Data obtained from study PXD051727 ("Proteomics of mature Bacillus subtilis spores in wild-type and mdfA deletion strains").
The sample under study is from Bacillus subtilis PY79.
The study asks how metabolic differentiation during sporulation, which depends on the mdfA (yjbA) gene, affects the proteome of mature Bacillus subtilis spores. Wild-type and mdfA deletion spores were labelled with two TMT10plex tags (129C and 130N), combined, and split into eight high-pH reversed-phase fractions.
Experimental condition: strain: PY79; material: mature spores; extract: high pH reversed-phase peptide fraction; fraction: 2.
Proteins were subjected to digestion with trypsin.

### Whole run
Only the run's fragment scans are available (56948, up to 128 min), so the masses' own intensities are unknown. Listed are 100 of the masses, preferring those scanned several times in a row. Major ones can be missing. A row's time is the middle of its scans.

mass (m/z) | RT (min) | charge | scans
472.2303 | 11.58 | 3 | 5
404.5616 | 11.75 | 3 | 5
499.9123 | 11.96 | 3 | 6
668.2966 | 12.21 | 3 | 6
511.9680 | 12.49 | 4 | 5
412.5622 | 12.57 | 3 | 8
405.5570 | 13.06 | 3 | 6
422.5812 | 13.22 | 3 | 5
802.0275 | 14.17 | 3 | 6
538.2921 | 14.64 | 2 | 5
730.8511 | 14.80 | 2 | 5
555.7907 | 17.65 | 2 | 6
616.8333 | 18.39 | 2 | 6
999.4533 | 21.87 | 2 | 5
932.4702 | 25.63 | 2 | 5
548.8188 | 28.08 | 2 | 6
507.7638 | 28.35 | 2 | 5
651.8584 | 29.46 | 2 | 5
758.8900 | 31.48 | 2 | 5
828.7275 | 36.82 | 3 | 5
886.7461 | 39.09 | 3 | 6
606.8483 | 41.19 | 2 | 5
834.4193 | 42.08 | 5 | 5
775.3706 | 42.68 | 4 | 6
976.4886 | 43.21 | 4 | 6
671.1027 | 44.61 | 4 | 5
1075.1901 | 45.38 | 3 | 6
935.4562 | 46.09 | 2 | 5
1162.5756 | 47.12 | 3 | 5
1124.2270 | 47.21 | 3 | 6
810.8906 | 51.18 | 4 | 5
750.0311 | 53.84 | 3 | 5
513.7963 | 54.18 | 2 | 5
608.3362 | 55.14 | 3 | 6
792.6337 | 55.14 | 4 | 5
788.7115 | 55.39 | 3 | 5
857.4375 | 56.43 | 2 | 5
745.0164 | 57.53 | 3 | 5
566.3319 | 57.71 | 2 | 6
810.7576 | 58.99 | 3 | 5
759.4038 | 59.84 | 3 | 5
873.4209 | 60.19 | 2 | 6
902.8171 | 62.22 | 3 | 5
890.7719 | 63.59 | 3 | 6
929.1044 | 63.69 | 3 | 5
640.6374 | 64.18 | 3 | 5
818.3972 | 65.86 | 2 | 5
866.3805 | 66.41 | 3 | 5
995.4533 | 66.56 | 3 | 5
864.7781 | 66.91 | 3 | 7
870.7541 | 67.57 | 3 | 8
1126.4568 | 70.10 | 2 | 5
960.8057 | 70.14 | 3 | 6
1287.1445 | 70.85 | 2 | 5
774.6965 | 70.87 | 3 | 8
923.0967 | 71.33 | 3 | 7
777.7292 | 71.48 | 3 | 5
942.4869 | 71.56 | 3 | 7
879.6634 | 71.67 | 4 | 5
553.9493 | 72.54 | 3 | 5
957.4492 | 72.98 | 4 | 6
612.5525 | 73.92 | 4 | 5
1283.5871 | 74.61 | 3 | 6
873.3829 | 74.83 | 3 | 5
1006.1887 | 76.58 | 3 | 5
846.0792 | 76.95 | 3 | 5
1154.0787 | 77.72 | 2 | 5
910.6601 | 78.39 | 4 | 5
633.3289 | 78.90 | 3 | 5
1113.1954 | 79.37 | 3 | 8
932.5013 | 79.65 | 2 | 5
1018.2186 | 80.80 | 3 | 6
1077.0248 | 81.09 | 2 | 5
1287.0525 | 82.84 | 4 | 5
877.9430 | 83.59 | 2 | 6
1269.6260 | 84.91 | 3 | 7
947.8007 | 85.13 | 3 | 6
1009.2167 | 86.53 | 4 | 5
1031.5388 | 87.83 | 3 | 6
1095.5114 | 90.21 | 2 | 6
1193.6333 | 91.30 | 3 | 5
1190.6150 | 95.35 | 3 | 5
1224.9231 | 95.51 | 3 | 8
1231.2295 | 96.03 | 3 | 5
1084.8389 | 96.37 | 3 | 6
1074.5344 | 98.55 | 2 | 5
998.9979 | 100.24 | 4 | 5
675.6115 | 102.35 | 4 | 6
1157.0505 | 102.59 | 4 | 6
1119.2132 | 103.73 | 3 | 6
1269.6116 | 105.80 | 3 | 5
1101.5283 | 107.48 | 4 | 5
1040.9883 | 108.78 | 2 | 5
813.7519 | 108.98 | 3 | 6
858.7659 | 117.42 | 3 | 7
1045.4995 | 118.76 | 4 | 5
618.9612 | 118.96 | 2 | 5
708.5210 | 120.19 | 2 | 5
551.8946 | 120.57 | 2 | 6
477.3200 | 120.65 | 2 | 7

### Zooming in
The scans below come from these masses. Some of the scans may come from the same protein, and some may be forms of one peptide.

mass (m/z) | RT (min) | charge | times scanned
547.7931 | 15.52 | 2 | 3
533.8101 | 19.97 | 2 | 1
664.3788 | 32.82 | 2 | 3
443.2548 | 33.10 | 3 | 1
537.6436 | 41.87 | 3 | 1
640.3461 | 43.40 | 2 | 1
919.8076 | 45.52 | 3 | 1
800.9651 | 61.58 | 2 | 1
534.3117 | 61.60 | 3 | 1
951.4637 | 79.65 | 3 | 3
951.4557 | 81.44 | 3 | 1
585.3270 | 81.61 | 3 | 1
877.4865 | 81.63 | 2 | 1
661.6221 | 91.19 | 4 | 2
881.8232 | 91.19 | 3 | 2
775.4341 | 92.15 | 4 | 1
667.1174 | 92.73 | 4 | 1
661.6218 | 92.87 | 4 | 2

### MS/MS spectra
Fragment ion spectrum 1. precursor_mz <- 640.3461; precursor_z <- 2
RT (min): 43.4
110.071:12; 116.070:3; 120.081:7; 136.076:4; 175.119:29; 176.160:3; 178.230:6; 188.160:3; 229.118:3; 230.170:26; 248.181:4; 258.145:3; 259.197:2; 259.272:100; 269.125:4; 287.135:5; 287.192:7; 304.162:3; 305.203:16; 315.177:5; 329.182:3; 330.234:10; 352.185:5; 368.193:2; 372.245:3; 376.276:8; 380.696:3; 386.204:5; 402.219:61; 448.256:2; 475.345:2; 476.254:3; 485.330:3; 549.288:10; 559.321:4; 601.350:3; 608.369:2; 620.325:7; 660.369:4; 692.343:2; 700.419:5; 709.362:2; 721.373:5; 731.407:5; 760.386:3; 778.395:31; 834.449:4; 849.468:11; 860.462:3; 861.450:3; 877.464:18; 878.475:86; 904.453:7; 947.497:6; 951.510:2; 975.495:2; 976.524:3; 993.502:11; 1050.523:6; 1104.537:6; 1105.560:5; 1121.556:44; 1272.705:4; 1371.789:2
ID: (tmt)-GN(deam)FATGVVER
Match probability: 0.99
From: Uncharacterized protein YqhY (yqhY, P54519)
Fragment annotation: 878.475 y_8, 402.219 b_2, 778.395 b_6, 175.119 y_1, 230.170 intact tag, 877.464 b_7, 849.468 a_7, 993.502 y_9, 549.288 b_3, 287.192 b_1, 620.325 b_4, 120.081 imm F, 731.407 y_7, 721.373 b_5, 287.135 y_2-17, 386.204 y_3-17, 559.321 y_5, 660.369 y_6, 229.118 int VE, 976.524 b_8, 329.182 int ATGV, 861.450 y_8-17, 304.162 y_2, 860.462 y_8-18, 258.145 int TGV, 760.386 b_6-18, 975.495 y_9-18, 259.197 a_1

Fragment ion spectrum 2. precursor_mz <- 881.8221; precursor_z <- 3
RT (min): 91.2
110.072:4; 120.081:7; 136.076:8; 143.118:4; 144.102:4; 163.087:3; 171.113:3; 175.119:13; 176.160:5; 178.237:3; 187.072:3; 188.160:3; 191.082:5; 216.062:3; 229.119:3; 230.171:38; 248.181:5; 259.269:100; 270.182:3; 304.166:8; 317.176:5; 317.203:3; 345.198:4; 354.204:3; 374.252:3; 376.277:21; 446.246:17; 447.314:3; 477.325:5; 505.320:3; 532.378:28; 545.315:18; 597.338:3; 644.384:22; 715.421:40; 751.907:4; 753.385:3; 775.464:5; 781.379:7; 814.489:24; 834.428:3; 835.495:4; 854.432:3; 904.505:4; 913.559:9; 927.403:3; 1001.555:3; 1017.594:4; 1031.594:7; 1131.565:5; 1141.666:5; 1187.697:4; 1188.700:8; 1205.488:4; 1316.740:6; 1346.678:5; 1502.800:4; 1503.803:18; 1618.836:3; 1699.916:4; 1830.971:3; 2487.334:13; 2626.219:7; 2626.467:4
ID: (tmt)-SEVVAVVLDGEEGIIEQDK(tmt)R
Match probability: 0.99
From: GTPase Der (der, P50743)
Fragment annotation: 715.421 b_5, 230.171 intact tag, 532.378 y_2, 814.489 b_6, 644.384 b_4, 545.315 b_3, 446.246 b_2, 175.119 y_1, 913.559 b_7, 1316.740 y_9, 1141.666 b_9, 775.464 y_4, 904.505 y_5, 751.907 y_11^2, 1017.594 y_6, 1187.697 y_8, 1502.800 y_11, 317.203 b_1, 270.182 int VVA

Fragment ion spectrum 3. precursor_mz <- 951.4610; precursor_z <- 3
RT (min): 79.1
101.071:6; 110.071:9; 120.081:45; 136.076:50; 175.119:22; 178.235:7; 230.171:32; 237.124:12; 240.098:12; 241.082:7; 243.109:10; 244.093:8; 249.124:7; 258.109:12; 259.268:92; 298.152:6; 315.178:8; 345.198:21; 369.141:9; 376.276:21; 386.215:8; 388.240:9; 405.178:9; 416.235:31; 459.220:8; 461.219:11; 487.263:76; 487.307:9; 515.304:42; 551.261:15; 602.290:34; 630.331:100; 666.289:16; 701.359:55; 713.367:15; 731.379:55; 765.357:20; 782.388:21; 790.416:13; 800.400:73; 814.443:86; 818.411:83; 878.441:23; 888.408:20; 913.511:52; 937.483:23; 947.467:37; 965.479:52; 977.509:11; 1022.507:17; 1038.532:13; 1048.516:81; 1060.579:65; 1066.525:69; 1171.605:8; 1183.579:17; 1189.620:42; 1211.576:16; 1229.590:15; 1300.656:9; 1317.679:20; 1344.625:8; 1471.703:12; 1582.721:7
ID: (tmt)-DAVDTSFTYNQQEFVIVDTAGM(ox)R
Match probability: 0.99
From: GTPase Der (der, P50743)
Fragment annotation: 630.331 b_4, 814.443 y_8-64, 818.411 b_6, 1048.516 b_8-18, 487.263 y_5-64, 800.400 b_6-18, 1066.525 b_8, 1060.579 y_10-64, 701.359 y_7-64, 731.379 b_5, 913.511 y_9-64, 965.479 b_7, 136.076 imm Y, 120.081 imm F, 1189.620 y_11-64, 515.304 b_3, 947.467 b_7-18, 602.290 y_6-64, 230.171 intact tag, 416.235 b_2, 937.483 a_7, 878.441 y_8, 175.119 y_1, 345.198 b_1, 765.357 y_7, 1317.679 y_12-64, 1211.576 b_9-18, 666.289 y_6, 551.261 y_5, 1229.590 b_9, 713.367 b_5-18, 1038.532 a_8, 790.416 a_6, 258.109 int QE, 240.098 int QE-18, 1471.703 b_11, 977.509 y_9, 243.109 int NQ, 487.307 a_3, 388.240 a_2, 405.178 int QEF, 315.178 y_3-64, 386.215 y_4-64, 249.124 int FT, 1582.721 b_12-17, 101.071 imm Q

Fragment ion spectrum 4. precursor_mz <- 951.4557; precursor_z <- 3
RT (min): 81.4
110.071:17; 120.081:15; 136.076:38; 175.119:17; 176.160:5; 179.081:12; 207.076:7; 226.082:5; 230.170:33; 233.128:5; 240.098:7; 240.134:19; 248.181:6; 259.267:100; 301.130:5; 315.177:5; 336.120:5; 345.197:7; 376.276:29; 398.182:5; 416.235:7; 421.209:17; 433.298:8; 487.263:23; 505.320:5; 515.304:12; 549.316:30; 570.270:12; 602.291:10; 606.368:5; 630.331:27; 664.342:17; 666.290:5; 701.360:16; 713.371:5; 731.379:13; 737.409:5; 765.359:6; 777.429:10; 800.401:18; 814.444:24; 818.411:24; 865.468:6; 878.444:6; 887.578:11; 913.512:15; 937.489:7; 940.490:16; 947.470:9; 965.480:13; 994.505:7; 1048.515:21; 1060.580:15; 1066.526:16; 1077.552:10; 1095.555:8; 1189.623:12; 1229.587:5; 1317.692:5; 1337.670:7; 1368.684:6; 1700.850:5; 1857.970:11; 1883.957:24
The same precursor as scan 3, but 2 min later. The peaks in common include scan 3's b_6, b_7, b_8, b_9, y_1, y_6, y_7 and y_8.
ID: (tmt)-DAVDTSFTYNQQEFVIVDTAGM(ox)R
Match probability: 0.99
From: GTPase Der (der, P50743)
Fragment annotation: 136.076 imm Y, 230.170 intact tag, 630.331 b_4, 814.444 y_8-64, 818.411 b_6, 487.263 y_5-64, 1048.515 b_8-18, 800.401 b_6-18, 175.119 y_1, 1066.526 b_8, 701.360 y_7-64, 120.081 imm F, 1060.580 y_10-64, 913.512 y_9-64, 731.379 b_5, 965.480 b_7, 1189.623 y_11-64, 515.304 b_3, 602.291 y_6-64, 947.470 b_7-18, 345.197 b_1, 416.235 b_2, 937.489 a_7, 878.444 y_8, 765.359 y_7, 315.177 y_3-64, 713.371 b_5-18, 1229.587 b_9, 666.290 y_6

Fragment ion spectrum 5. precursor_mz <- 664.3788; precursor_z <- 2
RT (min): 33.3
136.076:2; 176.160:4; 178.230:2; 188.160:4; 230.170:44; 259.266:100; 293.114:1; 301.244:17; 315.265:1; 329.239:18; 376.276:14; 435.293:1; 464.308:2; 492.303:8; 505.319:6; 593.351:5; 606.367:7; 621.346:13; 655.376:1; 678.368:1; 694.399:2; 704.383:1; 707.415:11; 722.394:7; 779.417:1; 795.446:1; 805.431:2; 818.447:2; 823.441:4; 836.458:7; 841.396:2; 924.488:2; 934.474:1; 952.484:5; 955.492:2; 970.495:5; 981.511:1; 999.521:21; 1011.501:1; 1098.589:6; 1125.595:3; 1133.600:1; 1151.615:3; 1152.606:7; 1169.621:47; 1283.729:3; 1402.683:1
ID: (tmt)-VYETTEK(tmt)
Match probability: 0.99
From: GTPase Der (der, P50743)
Fragment annotation: 230.170 intact tag, 999.521 y_6, 329.239 b_1, 301.244 a_1, 376.276 y_1, 621.346 b_3, 707.415 y_4, 492.303 b_2, 606.367 y_3, 836.458 y_5, 722.394 b_4, 505.319 y_2, 952.484 b_6, 593.351 a_3, 823.441 b_5, 924.488 a_6, 464.308 a_2, 805.431 b_5-18, 136.076 imm Y, 818.447 y_5-18, 694.399 a_4, 795.446 a_5, 981.511 y_6-18, 934.474 b_6-18, 655.376 p-18^2, 704.383 b_4-18

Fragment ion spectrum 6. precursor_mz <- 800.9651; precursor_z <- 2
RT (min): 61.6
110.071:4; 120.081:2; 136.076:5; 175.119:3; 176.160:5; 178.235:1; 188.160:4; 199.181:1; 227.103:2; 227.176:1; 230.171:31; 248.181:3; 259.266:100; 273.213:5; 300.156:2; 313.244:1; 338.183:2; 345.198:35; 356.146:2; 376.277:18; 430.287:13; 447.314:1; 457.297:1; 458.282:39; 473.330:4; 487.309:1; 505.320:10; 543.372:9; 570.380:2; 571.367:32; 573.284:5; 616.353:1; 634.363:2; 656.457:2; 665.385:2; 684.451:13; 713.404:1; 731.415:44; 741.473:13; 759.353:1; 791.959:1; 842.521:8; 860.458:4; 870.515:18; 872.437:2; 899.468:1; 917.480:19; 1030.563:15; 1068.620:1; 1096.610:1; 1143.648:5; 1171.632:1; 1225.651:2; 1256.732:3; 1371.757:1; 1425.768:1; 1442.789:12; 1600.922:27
ID: (tmt)-DLILGEPEEK(tmt)
Match probability: 0.99
From: Magnesium transporter MgtE (mgtE, O34442)
Fragment annotation: 731.415 y_4, 458.282 b_2, 345.198 b_1, 571.367 b_3, 230.171 intact tag, 1600.922 p, 917.480 y_6, 870.515 b_6, 376.277 y_1, 1030.563 y_7, 684.451 b_4, 430.287 a_2, 741.473 b_5, 505.320 y_2, 543.372 a_3, 842.521 a_6, 1143.648 y_8, 860.458 y_5, 1256.732 y_9, 1225.651 b_9, 634.363 y_3, 656.457 a_4, 300.156 int LGE, 227.103 int EP, 356.146 int EPE, 487.309 y_2-18, 791.959 p-18^2, 713.404 y_4-18, 1096.610 b_8, 899.468 y_6-18, 227.176 int LI, 616.353 y_3-18, 1068.620 a_8, 199.181 int LI-28

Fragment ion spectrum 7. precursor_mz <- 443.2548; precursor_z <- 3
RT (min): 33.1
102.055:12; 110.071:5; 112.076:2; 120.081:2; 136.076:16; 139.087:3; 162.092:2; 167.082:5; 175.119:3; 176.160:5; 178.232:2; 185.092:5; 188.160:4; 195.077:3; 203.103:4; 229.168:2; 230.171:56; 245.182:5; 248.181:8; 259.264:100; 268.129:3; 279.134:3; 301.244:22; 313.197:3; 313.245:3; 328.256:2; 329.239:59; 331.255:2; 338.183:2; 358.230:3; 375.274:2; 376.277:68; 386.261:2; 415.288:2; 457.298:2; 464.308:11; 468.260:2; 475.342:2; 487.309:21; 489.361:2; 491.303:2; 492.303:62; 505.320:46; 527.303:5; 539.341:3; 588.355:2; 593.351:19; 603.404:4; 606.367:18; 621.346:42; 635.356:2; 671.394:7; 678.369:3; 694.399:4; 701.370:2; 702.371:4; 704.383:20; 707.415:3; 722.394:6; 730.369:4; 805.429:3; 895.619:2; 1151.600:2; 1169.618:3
Same neutral mass as scan 5, at another charge and at about the same time. Recurring here: that scan's b_1, b_2, b_3, b_4, y_1, y_2, y_3 and y_4.
ID: (tmt)-VYETTEK(tmt)
Match probability: 0.99
From: GTPase Der (der, P50743)
Fragment annotation: 376.277 y_1, 492.303 b_2, 329.239 b_1, 230.171 intact tag, 505.320 y_2, 621.346 b_3, 301.244 a_1, 487.309 y_2-18, 704.383 b_4-18, 593.351 a_3, 606.367 y_3, 136.076 imm Y, 102.055 imm E, 464.308 a_2, 722.394 b_4, 185.092 int TT-18, 694.399 a_4, 203.103 int TT, 805.429 b_5-18, 707.415 y_4, 588.355 y_3-18

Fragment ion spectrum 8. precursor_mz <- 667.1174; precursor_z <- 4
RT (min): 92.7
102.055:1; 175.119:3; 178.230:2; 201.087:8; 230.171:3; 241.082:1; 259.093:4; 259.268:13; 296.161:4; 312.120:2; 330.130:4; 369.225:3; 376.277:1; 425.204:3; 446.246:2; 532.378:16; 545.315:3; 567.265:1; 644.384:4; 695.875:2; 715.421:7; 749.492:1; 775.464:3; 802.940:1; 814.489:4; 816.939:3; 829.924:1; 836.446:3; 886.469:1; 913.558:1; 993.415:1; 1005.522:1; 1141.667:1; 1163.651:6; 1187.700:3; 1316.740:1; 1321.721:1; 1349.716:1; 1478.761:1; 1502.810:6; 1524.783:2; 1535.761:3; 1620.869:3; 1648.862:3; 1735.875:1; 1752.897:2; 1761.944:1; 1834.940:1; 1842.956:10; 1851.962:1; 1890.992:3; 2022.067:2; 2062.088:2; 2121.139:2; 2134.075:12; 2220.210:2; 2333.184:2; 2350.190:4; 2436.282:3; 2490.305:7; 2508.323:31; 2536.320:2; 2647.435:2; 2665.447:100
Relative to scan 2, this peptide measures about 22.00 Da heavier. Recurring here: that scan's b_6, b_7, y_1, y_2, y_4, y_8, y_9 and y_11. Moved by the same mass: that scan's b_9 to 1163.651.
ID: (tmt)-SEVVAVVLDGEEGIIEQDK(tmt)R + a sodium ion in place of a proton (+21.982 Da) (site open)
Match probability: 0.90
From: GTPase Der (der, P50743)
Fragment annotation: 2665.447 p, 532.378 y_2, 2134.075 b_18, 715.421 b_5, 1502.810 y_11, 1163.651 b_9, 644.384 b_4, 814.489 b_6, 230.171 intact tag, 775.464 y_4, 1890.992 b_16, 545.315 b_3, 1620.869 a_14, 1187.700 y_8, 1648.862 b_14, 175.119 y_1, 2022.067 y_16, 446.246 b_2, 2121.139 y_17, 2220.210 y_18, 1752.897 y_13, 1316.740 y_9, 1851.962 y_14, 1761.944 b_15, 102.055 imm E, 1478.761 b_12, 1321.721 a_11, 1834.940 y_14-17, 1349.716 b_11, 1735.875 y_13-17, 913.558 b_7

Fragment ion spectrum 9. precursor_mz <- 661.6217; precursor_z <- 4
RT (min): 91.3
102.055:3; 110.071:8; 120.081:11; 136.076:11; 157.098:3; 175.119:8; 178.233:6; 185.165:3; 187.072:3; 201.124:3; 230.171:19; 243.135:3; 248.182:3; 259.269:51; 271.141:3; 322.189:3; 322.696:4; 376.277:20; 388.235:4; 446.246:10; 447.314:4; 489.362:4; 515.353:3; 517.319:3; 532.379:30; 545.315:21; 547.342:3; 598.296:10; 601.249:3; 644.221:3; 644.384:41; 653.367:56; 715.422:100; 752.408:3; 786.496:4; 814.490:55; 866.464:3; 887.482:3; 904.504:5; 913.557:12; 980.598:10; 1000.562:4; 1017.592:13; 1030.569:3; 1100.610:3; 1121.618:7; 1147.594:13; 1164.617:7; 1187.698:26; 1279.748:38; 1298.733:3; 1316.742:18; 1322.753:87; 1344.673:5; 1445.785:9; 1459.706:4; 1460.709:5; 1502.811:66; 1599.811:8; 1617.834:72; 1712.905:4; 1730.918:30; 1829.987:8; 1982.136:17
Same neutral mass as scan 2, in a different charge state and at about the same time. The peaks in common include that scan's b_7, y_1, y_2, y_5, y_6, y_8, y_9 and y_11.
ID: (tmt)-SEVVAVVLDGEEGIIEQDK(tmt)R
Match probability: 0.99
From: GTPase Der (der, P50743)
Fragment annotation: 715.422 b_5, 1617.834 y_12, 1502.811 y_11, 814.490 b_6, 644.384 b_4, 1730.918 y_13, 532.379 y_2, 1187.698 y_8, 545.315 b_3, 230.171 intact tag, 1316.742 y_9, 1017.592 y_6, 913.557 b_7, 446.246 b_2, 1445.785 y_10, 1599.811 y_12-18, 1829.987 y_14, 175.119 y_1, 904.504 y_5, 388.235 y_4^2, 1712.905 y_13-18, 786.496 a_6, 102.055 imm E, 187.072 int GE, 243.135 int IE, 887.482 y_5-17, 515.353 y_2-17, 517.319 a_3, 1298.733 y_9-18

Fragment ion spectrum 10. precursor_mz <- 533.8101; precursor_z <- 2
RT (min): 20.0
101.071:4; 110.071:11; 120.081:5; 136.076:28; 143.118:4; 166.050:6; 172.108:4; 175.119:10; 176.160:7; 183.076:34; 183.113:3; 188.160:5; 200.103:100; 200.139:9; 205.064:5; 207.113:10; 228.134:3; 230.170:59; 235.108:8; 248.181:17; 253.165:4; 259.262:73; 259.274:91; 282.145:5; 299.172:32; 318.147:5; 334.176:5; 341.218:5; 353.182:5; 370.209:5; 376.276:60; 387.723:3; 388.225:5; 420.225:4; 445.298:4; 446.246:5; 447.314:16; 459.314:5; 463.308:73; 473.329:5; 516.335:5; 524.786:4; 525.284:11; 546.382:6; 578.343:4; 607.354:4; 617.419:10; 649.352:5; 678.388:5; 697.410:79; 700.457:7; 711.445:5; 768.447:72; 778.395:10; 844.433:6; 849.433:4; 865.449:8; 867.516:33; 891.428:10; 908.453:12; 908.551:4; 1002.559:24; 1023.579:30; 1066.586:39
ID: AQVAYASK(tmt)
Match probability: 0.98
From: Diaminopimelate decarboxylase (lysA, P23630)
Fragment annotation: 200.103 b_2, 697.410 y_4, 463.308 y_2, 768.447 y_5, 376.276 y_1, 230.170 intact tag, 183.076 b_2-17, 867.516 y_6, 299.172 b_3, 136.076 imm Y, 207.113 int AY-28, 200.139 int QV-28, 235.108 int AY, 282.145 b_3-17, 353.182 b_4-17, 370.209 b_4, 334.176 int VAY, 516.335 y_3-18, 172.108 a_2, 445.298 y_2-18, 101.071 imm Q, 228.134 int QV

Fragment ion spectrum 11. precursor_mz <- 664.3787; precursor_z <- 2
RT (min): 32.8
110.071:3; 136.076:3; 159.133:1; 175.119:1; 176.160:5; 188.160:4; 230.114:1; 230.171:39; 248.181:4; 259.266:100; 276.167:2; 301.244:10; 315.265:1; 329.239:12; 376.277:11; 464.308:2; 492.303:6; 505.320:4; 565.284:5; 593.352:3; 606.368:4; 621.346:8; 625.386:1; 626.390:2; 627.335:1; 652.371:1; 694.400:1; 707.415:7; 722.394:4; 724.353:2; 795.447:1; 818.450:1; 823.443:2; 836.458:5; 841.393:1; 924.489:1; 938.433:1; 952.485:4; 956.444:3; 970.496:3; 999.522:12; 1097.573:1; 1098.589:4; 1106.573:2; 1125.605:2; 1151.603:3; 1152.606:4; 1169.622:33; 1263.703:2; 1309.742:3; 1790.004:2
The same precursor as scan 5. The peaks in common include that scan's b_5, b_6, y_1, y_2, y_3, y_4, y_5 and y_6.
ID: (tmt)-VYETTEK(tmt)
Match probability: 0.99
From: GTPase Der (der, P50743)
Fragment annotation: 230.171 intact tag, 999.522 y_6, 329.239 b_1, 376.277 y_1, 301.244 a_1, 621.346 b_3, 707.415 y_4, 492.303 b_2, 836.458 y_5, 952.485 b_6, 606.368 y_3, 505.320 y_2, 722.394 b_4, 136.076 imm Y, 593.352 a_3, 823.443 b_5, 464.308 a_2, 924.489 a_6, 818.450 y_5-18, 694.400 a_4, 795.447 a_5

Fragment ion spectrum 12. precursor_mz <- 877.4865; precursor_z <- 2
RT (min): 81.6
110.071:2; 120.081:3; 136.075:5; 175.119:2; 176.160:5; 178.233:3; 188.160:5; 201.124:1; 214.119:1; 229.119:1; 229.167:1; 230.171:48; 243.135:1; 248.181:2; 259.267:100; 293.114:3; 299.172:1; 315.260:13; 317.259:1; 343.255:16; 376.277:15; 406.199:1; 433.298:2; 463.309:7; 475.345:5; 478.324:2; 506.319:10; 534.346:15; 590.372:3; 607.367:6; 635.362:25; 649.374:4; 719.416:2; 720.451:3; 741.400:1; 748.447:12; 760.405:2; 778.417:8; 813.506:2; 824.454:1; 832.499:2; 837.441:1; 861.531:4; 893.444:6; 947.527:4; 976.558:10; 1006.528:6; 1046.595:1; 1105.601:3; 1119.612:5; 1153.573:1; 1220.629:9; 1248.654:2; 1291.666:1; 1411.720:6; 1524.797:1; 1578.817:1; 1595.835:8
ID: (tmt)-IYELLDEDASK(tmt)
Match probability: 0.99
From: Protein DegV (degV, P32436)
Fragment annotation: 230.171 intact tag, 635.362 b_3, 343.255 b_1, 376.277 y_1, 534.346 y_3, 315.260 a_1, 748.447 b_4, 976.558 b_6, 506.319 b_2, 1220.629 b_8, 778.417 y_5, 463.309 y_2, 893.444 y_6, 1006.528 y_7, 607.367 a_3, 1411.720 y_10, 1119.612 y_8, 136.075 imm Y, 861.531 b_5, 649.374 y_4, 720.451 a_4, 293.114 int YE, 1105.601 b_7, 478.324 a_2, 1248.654 y_9, 760.405 y_5-18, 406.199 int YEL, 1291.666 b_9, 243.135 int EL, 229.119 int LD, 201.124 int LD-28

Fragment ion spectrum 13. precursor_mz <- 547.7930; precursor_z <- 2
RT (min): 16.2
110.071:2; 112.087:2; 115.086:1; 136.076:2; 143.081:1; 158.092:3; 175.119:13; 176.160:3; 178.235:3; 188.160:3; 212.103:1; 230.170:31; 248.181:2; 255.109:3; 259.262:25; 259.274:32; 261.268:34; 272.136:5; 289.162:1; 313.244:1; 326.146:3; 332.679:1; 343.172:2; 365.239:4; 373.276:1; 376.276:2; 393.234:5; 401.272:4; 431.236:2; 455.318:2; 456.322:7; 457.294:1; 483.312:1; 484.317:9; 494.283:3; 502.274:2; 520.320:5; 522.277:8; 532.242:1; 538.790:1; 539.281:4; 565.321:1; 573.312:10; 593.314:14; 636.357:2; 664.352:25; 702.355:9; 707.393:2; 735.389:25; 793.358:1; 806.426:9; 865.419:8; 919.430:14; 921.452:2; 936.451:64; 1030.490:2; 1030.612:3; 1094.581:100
ID: (tmt)-YEAAAANR
Match probability: 0.99
From: Diaminopimelate decarboxylase (lysA, P23630)
Fragment annotation: 1094.581 p, 230.170 intact tag, 664.352 b_4, 735.389 b_5, 593.314 b_3, 175.119 y_1, 573.312 y_6, 702.355 y_7, 806.426 b_6, 522.277 b_2, 272.136 y_2-17, 393.234 b_1, 365.239 a_1, 539.281 p-17^2, 158.092 y_1-17, 494.283 a_2, 636.357 a_4, 502.274 y_5, 431.236 y_4, 343.172 y_3-17, 112.087 imm R-17, 707.393 a_5, 136.076 imm Y, 538.790 p-18^2, 289.162 y_2, 565.321 a_3

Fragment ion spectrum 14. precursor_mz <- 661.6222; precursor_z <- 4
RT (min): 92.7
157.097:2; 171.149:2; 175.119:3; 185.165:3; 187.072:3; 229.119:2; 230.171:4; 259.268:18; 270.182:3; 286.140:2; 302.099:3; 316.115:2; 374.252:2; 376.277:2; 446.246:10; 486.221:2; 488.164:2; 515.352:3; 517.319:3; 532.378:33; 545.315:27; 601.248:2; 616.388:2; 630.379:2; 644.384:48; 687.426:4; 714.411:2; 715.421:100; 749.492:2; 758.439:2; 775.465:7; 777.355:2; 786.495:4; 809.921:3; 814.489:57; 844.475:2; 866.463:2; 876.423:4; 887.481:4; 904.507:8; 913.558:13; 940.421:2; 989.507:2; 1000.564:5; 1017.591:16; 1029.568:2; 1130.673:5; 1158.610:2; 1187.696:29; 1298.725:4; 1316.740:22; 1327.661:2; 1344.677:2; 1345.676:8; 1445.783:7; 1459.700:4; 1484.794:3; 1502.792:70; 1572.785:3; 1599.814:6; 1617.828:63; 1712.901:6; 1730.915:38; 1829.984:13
Same precursor as scan 9. The peaks in common include scan 9's y_6, y_8, y_9, y_10, y_11, y_12, y_13 and y_14.
ID: (tmt)-SEVVAVVLDGEEGIIEQDK(tmt)R
Match probability: 0.99
From: GTPase Der (der, P50743)
Fragment annotation: 715.421 b_5, 1502.792 y_11, 1617.828 y_12, 814.489 b_6, 644.384 b_4, 1730.915 y_13, 532.378 y_2, 1187.696 y_8, 545.315 b_3, 1316.740 y_9, 1017.591 y_6, 913.558 b_7, 1829.984 y_14, 446.246 b_2, 904.507 y_5, 1445.783 y_10, 775.465 y_4, 1599.814 y_12-18, 1712.901 y_13-18, 1130.673 y_7, 230.171 intact tag, 786.495 a_6, 687.426 a_5, 1298.725 y_9-18, 887.481 y_5-17, 175.119 y_1, 270.182 int VVA, 1484.794 y_11-18, 517.319 a_3, 187.072 int GE, 302.099 int DGE, 515.352 y_2-17, 758.439 y_4-17, 616.388 a_4, 229.119 int EV, 630.379 y_3-17, 486.221 int IEQD, 316.115 int GEE, 286.140 int LDG

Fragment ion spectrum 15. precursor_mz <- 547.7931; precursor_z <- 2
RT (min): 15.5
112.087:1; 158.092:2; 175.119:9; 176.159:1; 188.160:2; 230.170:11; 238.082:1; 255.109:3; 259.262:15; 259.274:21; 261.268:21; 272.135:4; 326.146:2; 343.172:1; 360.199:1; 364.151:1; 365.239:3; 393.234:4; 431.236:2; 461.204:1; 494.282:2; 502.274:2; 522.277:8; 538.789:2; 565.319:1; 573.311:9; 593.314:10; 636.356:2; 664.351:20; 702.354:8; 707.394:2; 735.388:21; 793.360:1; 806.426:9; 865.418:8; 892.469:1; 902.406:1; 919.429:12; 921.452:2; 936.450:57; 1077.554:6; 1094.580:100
The same precursor as scan 13. The peaks in common include scan 13's b_4, b_5, b_6, y_1, y_4, y_5, y_6 and y_7.
ID: (tmt)-YEAAAANR
Match probability: 0.99
From: Diaminopimelate decarboxylase (lysA, P23630)
Fragment annotation: 1094.580 p, 735.388 b_5, 664.351 b_4, 230.170 intact tag, 593.314 b_3, 175.119 y_1, 573.311 y_6, 806.426 b_6, 522.277 b_2, 702.354 y_7, 393.234 b_1, 272.135 y_2-17, 365.239 a_1, 158.092 y_1-17, 707.394 a_5, 636.356 a_4, 502.274 y_5, 494.282 a_2, 538.789 p-18^2, 431.236 y_4, 565.319 a_3, 343.172 y_3-17, 112.087 imm R-17, 360.199 y_3

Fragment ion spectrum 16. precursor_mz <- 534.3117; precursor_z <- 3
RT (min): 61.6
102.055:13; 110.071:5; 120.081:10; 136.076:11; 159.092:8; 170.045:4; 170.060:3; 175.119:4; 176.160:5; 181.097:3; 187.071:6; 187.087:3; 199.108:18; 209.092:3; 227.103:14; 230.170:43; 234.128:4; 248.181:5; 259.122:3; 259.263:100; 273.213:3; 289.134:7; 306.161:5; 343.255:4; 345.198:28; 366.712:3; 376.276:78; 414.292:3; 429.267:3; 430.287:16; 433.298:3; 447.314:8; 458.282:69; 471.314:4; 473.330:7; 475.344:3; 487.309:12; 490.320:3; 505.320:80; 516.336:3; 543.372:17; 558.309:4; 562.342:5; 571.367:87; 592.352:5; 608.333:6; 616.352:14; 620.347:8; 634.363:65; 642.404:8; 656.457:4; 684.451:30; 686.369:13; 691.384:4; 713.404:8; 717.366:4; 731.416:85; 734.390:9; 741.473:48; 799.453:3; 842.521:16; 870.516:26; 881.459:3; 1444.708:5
The same neutral mass as scan 6, at another charge and at about the same time. Recurring here: scan 6's b_3, b_4, b_5, b_6, y_1, y_2, y_3 and y_4.
ID: (tmt)-DLILGEPEEK(tmt)
Match probability: 0.99
From: Magnesium transporter MgtE (mgtE, O34442)
Fragment annotation: 571.367 b_3, 731.416 y_4, 505.320 y_2, 376.276 y_1, 458.282 b_2, 634.363 y_3, 741.473 b_5, 230.170 intact tag, 684.451 b_4, 345.198 b_1, 870.516 b_6, 199.108 int EP-28, 543.372 a_3, 430.287 a_2, 842.521 a_6, 616.352 y_3-18, 227.103 int EP, 102.055 imm E, 487.309 y_2-18, 713.404 y_4-18, 187.071 int GE, 656.457 a_4, 209.092 int EP-18

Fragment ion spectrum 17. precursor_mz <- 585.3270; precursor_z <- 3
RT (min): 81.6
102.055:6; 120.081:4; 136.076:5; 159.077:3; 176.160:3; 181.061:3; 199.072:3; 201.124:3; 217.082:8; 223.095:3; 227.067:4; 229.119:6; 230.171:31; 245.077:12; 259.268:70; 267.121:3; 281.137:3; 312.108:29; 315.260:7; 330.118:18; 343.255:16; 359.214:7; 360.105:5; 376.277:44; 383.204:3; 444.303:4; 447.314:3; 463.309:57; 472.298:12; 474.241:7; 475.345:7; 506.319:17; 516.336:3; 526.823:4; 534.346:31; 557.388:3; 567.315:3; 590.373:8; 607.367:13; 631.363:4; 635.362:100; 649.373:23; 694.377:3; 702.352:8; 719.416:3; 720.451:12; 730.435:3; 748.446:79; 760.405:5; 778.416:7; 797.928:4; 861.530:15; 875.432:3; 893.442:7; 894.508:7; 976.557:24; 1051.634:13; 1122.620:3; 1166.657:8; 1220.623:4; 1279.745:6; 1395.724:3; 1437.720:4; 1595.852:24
The same neutral mass as scan 12, at another charge and at about the same time. Shared peaks include that scan's b_6, b_8, y_1, y_2, y_3, y_4, y_5 and y_6.
ID: (tmt)-IYELLDEDASK(tmt)
Match probability: 0.99
From: Protein DegV (degV, P32436)
Fragment annotation: 635.362 b_3, 748.446 b_4, 463.309 y_2, 376.277 y_1, 534.346 y_3, 230.171 intact tag, 976.557 b_6, 649.373 y_4, 506.319 b_2, 343.255 b_1, 861.530 b_5, 607.367 a_3, 245.077 int DE, 720.451 a_4, 217.082 int DE-28, 315.260 a_1, 893.442 y_6, 778.416 y_5, 102.055 imm E, 229.119 int LD, 360.105 int DED, 136.076 imm Y, 760.405 y_5-18, 227.067 int DE-18, 1220.623 b_8, 631.363 y_4-18, 516.336 y_3-18, 159.077 int AS, 730.435 b_4-18, 201.124 int LD-28, 875.432 y_6-18

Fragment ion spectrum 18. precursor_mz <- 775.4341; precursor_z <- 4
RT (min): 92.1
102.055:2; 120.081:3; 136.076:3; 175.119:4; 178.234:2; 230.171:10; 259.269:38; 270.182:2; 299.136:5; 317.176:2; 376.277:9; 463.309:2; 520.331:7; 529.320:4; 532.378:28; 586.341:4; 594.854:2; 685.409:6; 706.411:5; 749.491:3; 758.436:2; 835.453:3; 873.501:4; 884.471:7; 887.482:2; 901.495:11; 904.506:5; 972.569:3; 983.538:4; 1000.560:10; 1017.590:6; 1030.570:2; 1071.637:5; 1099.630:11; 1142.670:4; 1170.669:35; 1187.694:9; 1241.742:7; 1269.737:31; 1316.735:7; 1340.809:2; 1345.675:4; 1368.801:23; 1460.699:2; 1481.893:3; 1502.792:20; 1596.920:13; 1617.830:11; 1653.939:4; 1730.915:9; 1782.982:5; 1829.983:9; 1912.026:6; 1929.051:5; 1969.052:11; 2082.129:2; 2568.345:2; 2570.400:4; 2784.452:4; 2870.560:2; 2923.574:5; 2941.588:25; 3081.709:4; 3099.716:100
Against scan 14, this peptide measures about 455.25 Da heavier. The peaks in common include that scan's y_5, y_6, y_8, y_9, y_11, y_12, y_13 and y_14. Moved by the same mass: that scan's b_2 to 901.495 (b_6 here), b_3 to 1000.560 (b_7 here), b_4 to 1099.630 (b_8 here), b_5 to 1170.669 (b_9 here), b_6 to 1269.737 (b_10 here).
ID: (tmt)-AIDRSEVVAVVLDGEEGIIEQDK(tmt)R
Match probability: 0.99
From: GTPase Der (der, P50743)
Fragment annotation: 1170.669 b_9, 1269.737 b_10, 532.378 y_2, 1368.801 b_11, 1502.792 y_11, 1596.920 b_13, 1099.630 b_8, 1617.830 y_12, 1969.052 b_17, 901.495 b_6, 230.171 intact tag, 1000.560 b_7, 1187.694 y_8, 1730.915 y_13, 1829.983 y_14, 1316.735 y_9, 884.471 b_6-17, 1241.742 a_10, 1017.590 y_6, 1912.026 b_16, 1782.982 b_15, 1929.051 y_15, 1071.637 a_8, 904.506 y_5, 983.538 b_7-17, 175.119 y_1, 529.320 b_3, 1653.939 b_14, 1142.670 a_9, 873.501 a_6, 2570.400 y_21, 972.569 a_7, 1481.893 b_12, 887.482 y_5-17, 1340.809 a_11, 102.055 imm E, 758.436 y_4-17, 270.182 int VVA, 2082.129 b_18

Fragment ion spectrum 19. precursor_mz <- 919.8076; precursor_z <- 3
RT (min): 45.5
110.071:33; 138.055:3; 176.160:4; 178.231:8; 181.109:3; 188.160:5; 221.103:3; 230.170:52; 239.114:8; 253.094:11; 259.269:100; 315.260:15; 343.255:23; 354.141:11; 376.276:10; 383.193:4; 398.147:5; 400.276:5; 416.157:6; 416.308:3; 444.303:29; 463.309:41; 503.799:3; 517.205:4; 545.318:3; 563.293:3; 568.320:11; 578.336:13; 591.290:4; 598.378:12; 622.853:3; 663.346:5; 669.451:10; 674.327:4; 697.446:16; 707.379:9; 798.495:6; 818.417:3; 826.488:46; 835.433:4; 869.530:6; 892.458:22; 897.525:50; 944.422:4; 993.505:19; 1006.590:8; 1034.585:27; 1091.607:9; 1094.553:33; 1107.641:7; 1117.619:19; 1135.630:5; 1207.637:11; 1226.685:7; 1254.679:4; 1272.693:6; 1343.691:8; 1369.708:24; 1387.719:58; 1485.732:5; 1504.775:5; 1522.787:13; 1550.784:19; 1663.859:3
ID: (tmt)-ITPGVEAHTHDYITTGQEDSK(tmt)
Match probability: 0.99
From: Diaminopimelate decarboxylase (lysA, P23630)
Fragment annotation: 1387.719 b_11, 230.170 intact tag, 897.525 b_7, 826.488 b_6, 463.309 y_2, 1094.553 y_8, 110.071 imm H, 444.303 b_2, 1034.585 b_8, 1369.708 b_11-18, 343.255 b_1, 892.458 y_6, 1117.619 b_9-18, 1550.784 b_12, 993.505 y_7, 697.446 b_5, 315.260 a_1, 1522.787 a_12, 578.336 y_3, 598.378 b_4, 253.094 int HD, 1207.637 y_9, 354.141 int THD, 568.320 b_9^2, 376.276 y_1, 669.451 a_5, 707.379 y_4, 239.114 int HT, 1006.590 a_8, 1107.641 a_9, 869.530 a_7, 1272.693 b_10, 416.157 int HDY, 798.495 a_6, 1135.630 b_9, 1485.732 y_11, 591.290 int PGVEAH, 517.205 int THDY, 1254.679 b_10-18, 835.433 y_5, 383.193 int PGVE, 416.308 a_2, 818.417 y_5-17, 1663.859 b_13, 221.103 int HT-18

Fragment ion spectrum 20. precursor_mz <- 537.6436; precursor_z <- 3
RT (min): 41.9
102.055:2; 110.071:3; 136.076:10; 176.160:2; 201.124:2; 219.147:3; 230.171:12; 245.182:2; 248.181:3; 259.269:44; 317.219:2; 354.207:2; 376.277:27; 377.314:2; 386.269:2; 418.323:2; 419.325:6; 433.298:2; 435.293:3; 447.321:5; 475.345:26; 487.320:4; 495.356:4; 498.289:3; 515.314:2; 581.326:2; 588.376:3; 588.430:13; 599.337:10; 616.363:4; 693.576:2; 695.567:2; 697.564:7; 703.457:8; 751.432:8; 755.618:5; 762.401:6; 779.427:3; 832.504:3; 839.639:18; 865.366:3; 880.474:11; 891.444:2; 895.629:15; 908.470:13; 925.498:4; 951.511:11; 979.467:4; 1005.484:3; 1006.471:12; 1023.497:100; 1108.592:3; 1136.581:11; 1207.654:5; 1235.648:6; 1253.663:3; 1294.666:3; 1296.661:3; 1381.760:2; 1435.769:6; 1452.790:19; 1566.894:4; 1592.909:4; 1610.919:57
ID: (tmt)-RETYEDIVK(tmt)
Match probability: 0.99
From: Diaminopimelate decarboxylase (lysA, P23630)
Fragment annotation: 1023.497 b_6, 1610.919 p, 376.277 y_1, 475.345 y_2, 588.430 y_3, 908.470 b_5, 1006.471 b_6-17, 230.171 intact tag, 880.474 a_5, 1136.581 b_7, 599.337 b_3-17, 136.076 imm Y, 751.432 a_4, 703.457 y_4, 762.401 b_4-17, 1235.648 b_8, 1207.654 y_8-18, 487.320 a_2, 616.363 b_3, 1005.484 b_6-18, 832.504 y_5, 498.289 y_6^2, 779.427 b_4, 1108.592 a_7, 891.444 b_5-17, 386.269 b_1, 515.314 b_2, 102.055 imm E

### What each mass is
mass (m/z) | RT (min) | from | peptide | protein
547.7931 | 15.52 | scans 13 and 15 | (tmt)-YEAAAANR | lysA
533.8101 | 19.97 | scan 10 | AQVAYASK(tmt) | lysA
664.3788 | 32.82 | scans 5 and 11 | (tmt)-VYETTEK(tmt) | der
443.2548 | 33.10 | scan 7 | (tmt)-VYETTEK(tmt) | der
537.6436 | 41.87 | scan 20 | (tmt)-RETYEDIVK(tmt) | lysA
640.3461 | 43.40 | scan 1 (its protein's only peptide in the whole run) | (tmt)-GN(deam)FATGVVER | yqhY (rests on one peptide)
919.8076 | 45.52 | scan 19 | (tmt)-ITPGVEAHTHDYITTGQEDSK(tmt) | lysA
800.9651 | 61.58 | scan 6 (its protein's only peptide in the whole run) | (tmt)-DLILGEPEEK(tmt) | mgtE (rests on one peptide)
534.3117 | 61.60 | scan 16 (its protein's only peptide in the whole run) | (tmt)-DLILGEPEEK(tmt) | mgtE (rests on one peptide)
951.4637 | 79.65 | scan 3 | (tmt)-DAVDTSFTYNQQEFVIVDTAGM(ox)R | der
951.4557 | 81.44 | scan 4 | (tmt)-DAVDTSFTYNQQEFVIVDTAGM(ox)R | der
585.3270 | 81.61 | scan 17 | (tmt)-IYELLDEDASK(tmt) | degV
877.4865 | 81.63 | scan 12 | (tmt)-IYELLDEDASK(tmt) | degV
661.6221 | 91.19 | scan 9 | (tmt)-SEVVAVVLDGEEGIIEQDK(tmt)R | der
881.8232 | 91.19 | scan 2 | (tmt)-SEVVAVVLDGEEGIIEQDK(tmt)R | der
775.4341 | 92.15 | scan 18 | (tmt)-AIDRSEVVAVVLDGEEGIIEQDK(tmt)R | der
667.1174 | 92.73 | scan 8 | (tmt)-SEVVAVVLDGEEGIIEQDK(tmt)R with a sodium ion in place of a proton (+21.982 Da); the site is not settled | der
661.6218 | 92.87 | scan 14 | (tmt)-SEVVAVVLDGEEGIIEQDK(tmt)R | der

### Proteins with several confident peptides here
- Scans 2, 3, 4, 5, 7, 8, 9, 11, 14 and 18: 4 peptides of GTPase Der (der, P50743). These scans cover residues 212-234, 239-245 and 254-277 of its 436 residues.
- Scans 10, 13, 15, 19 and 20: 4 peptides of Diaminopimelate decarboxylase (lysA, P23630). These scans cover residues 59-66, 156-176, 338-345 and 420-428 of its 439 residues.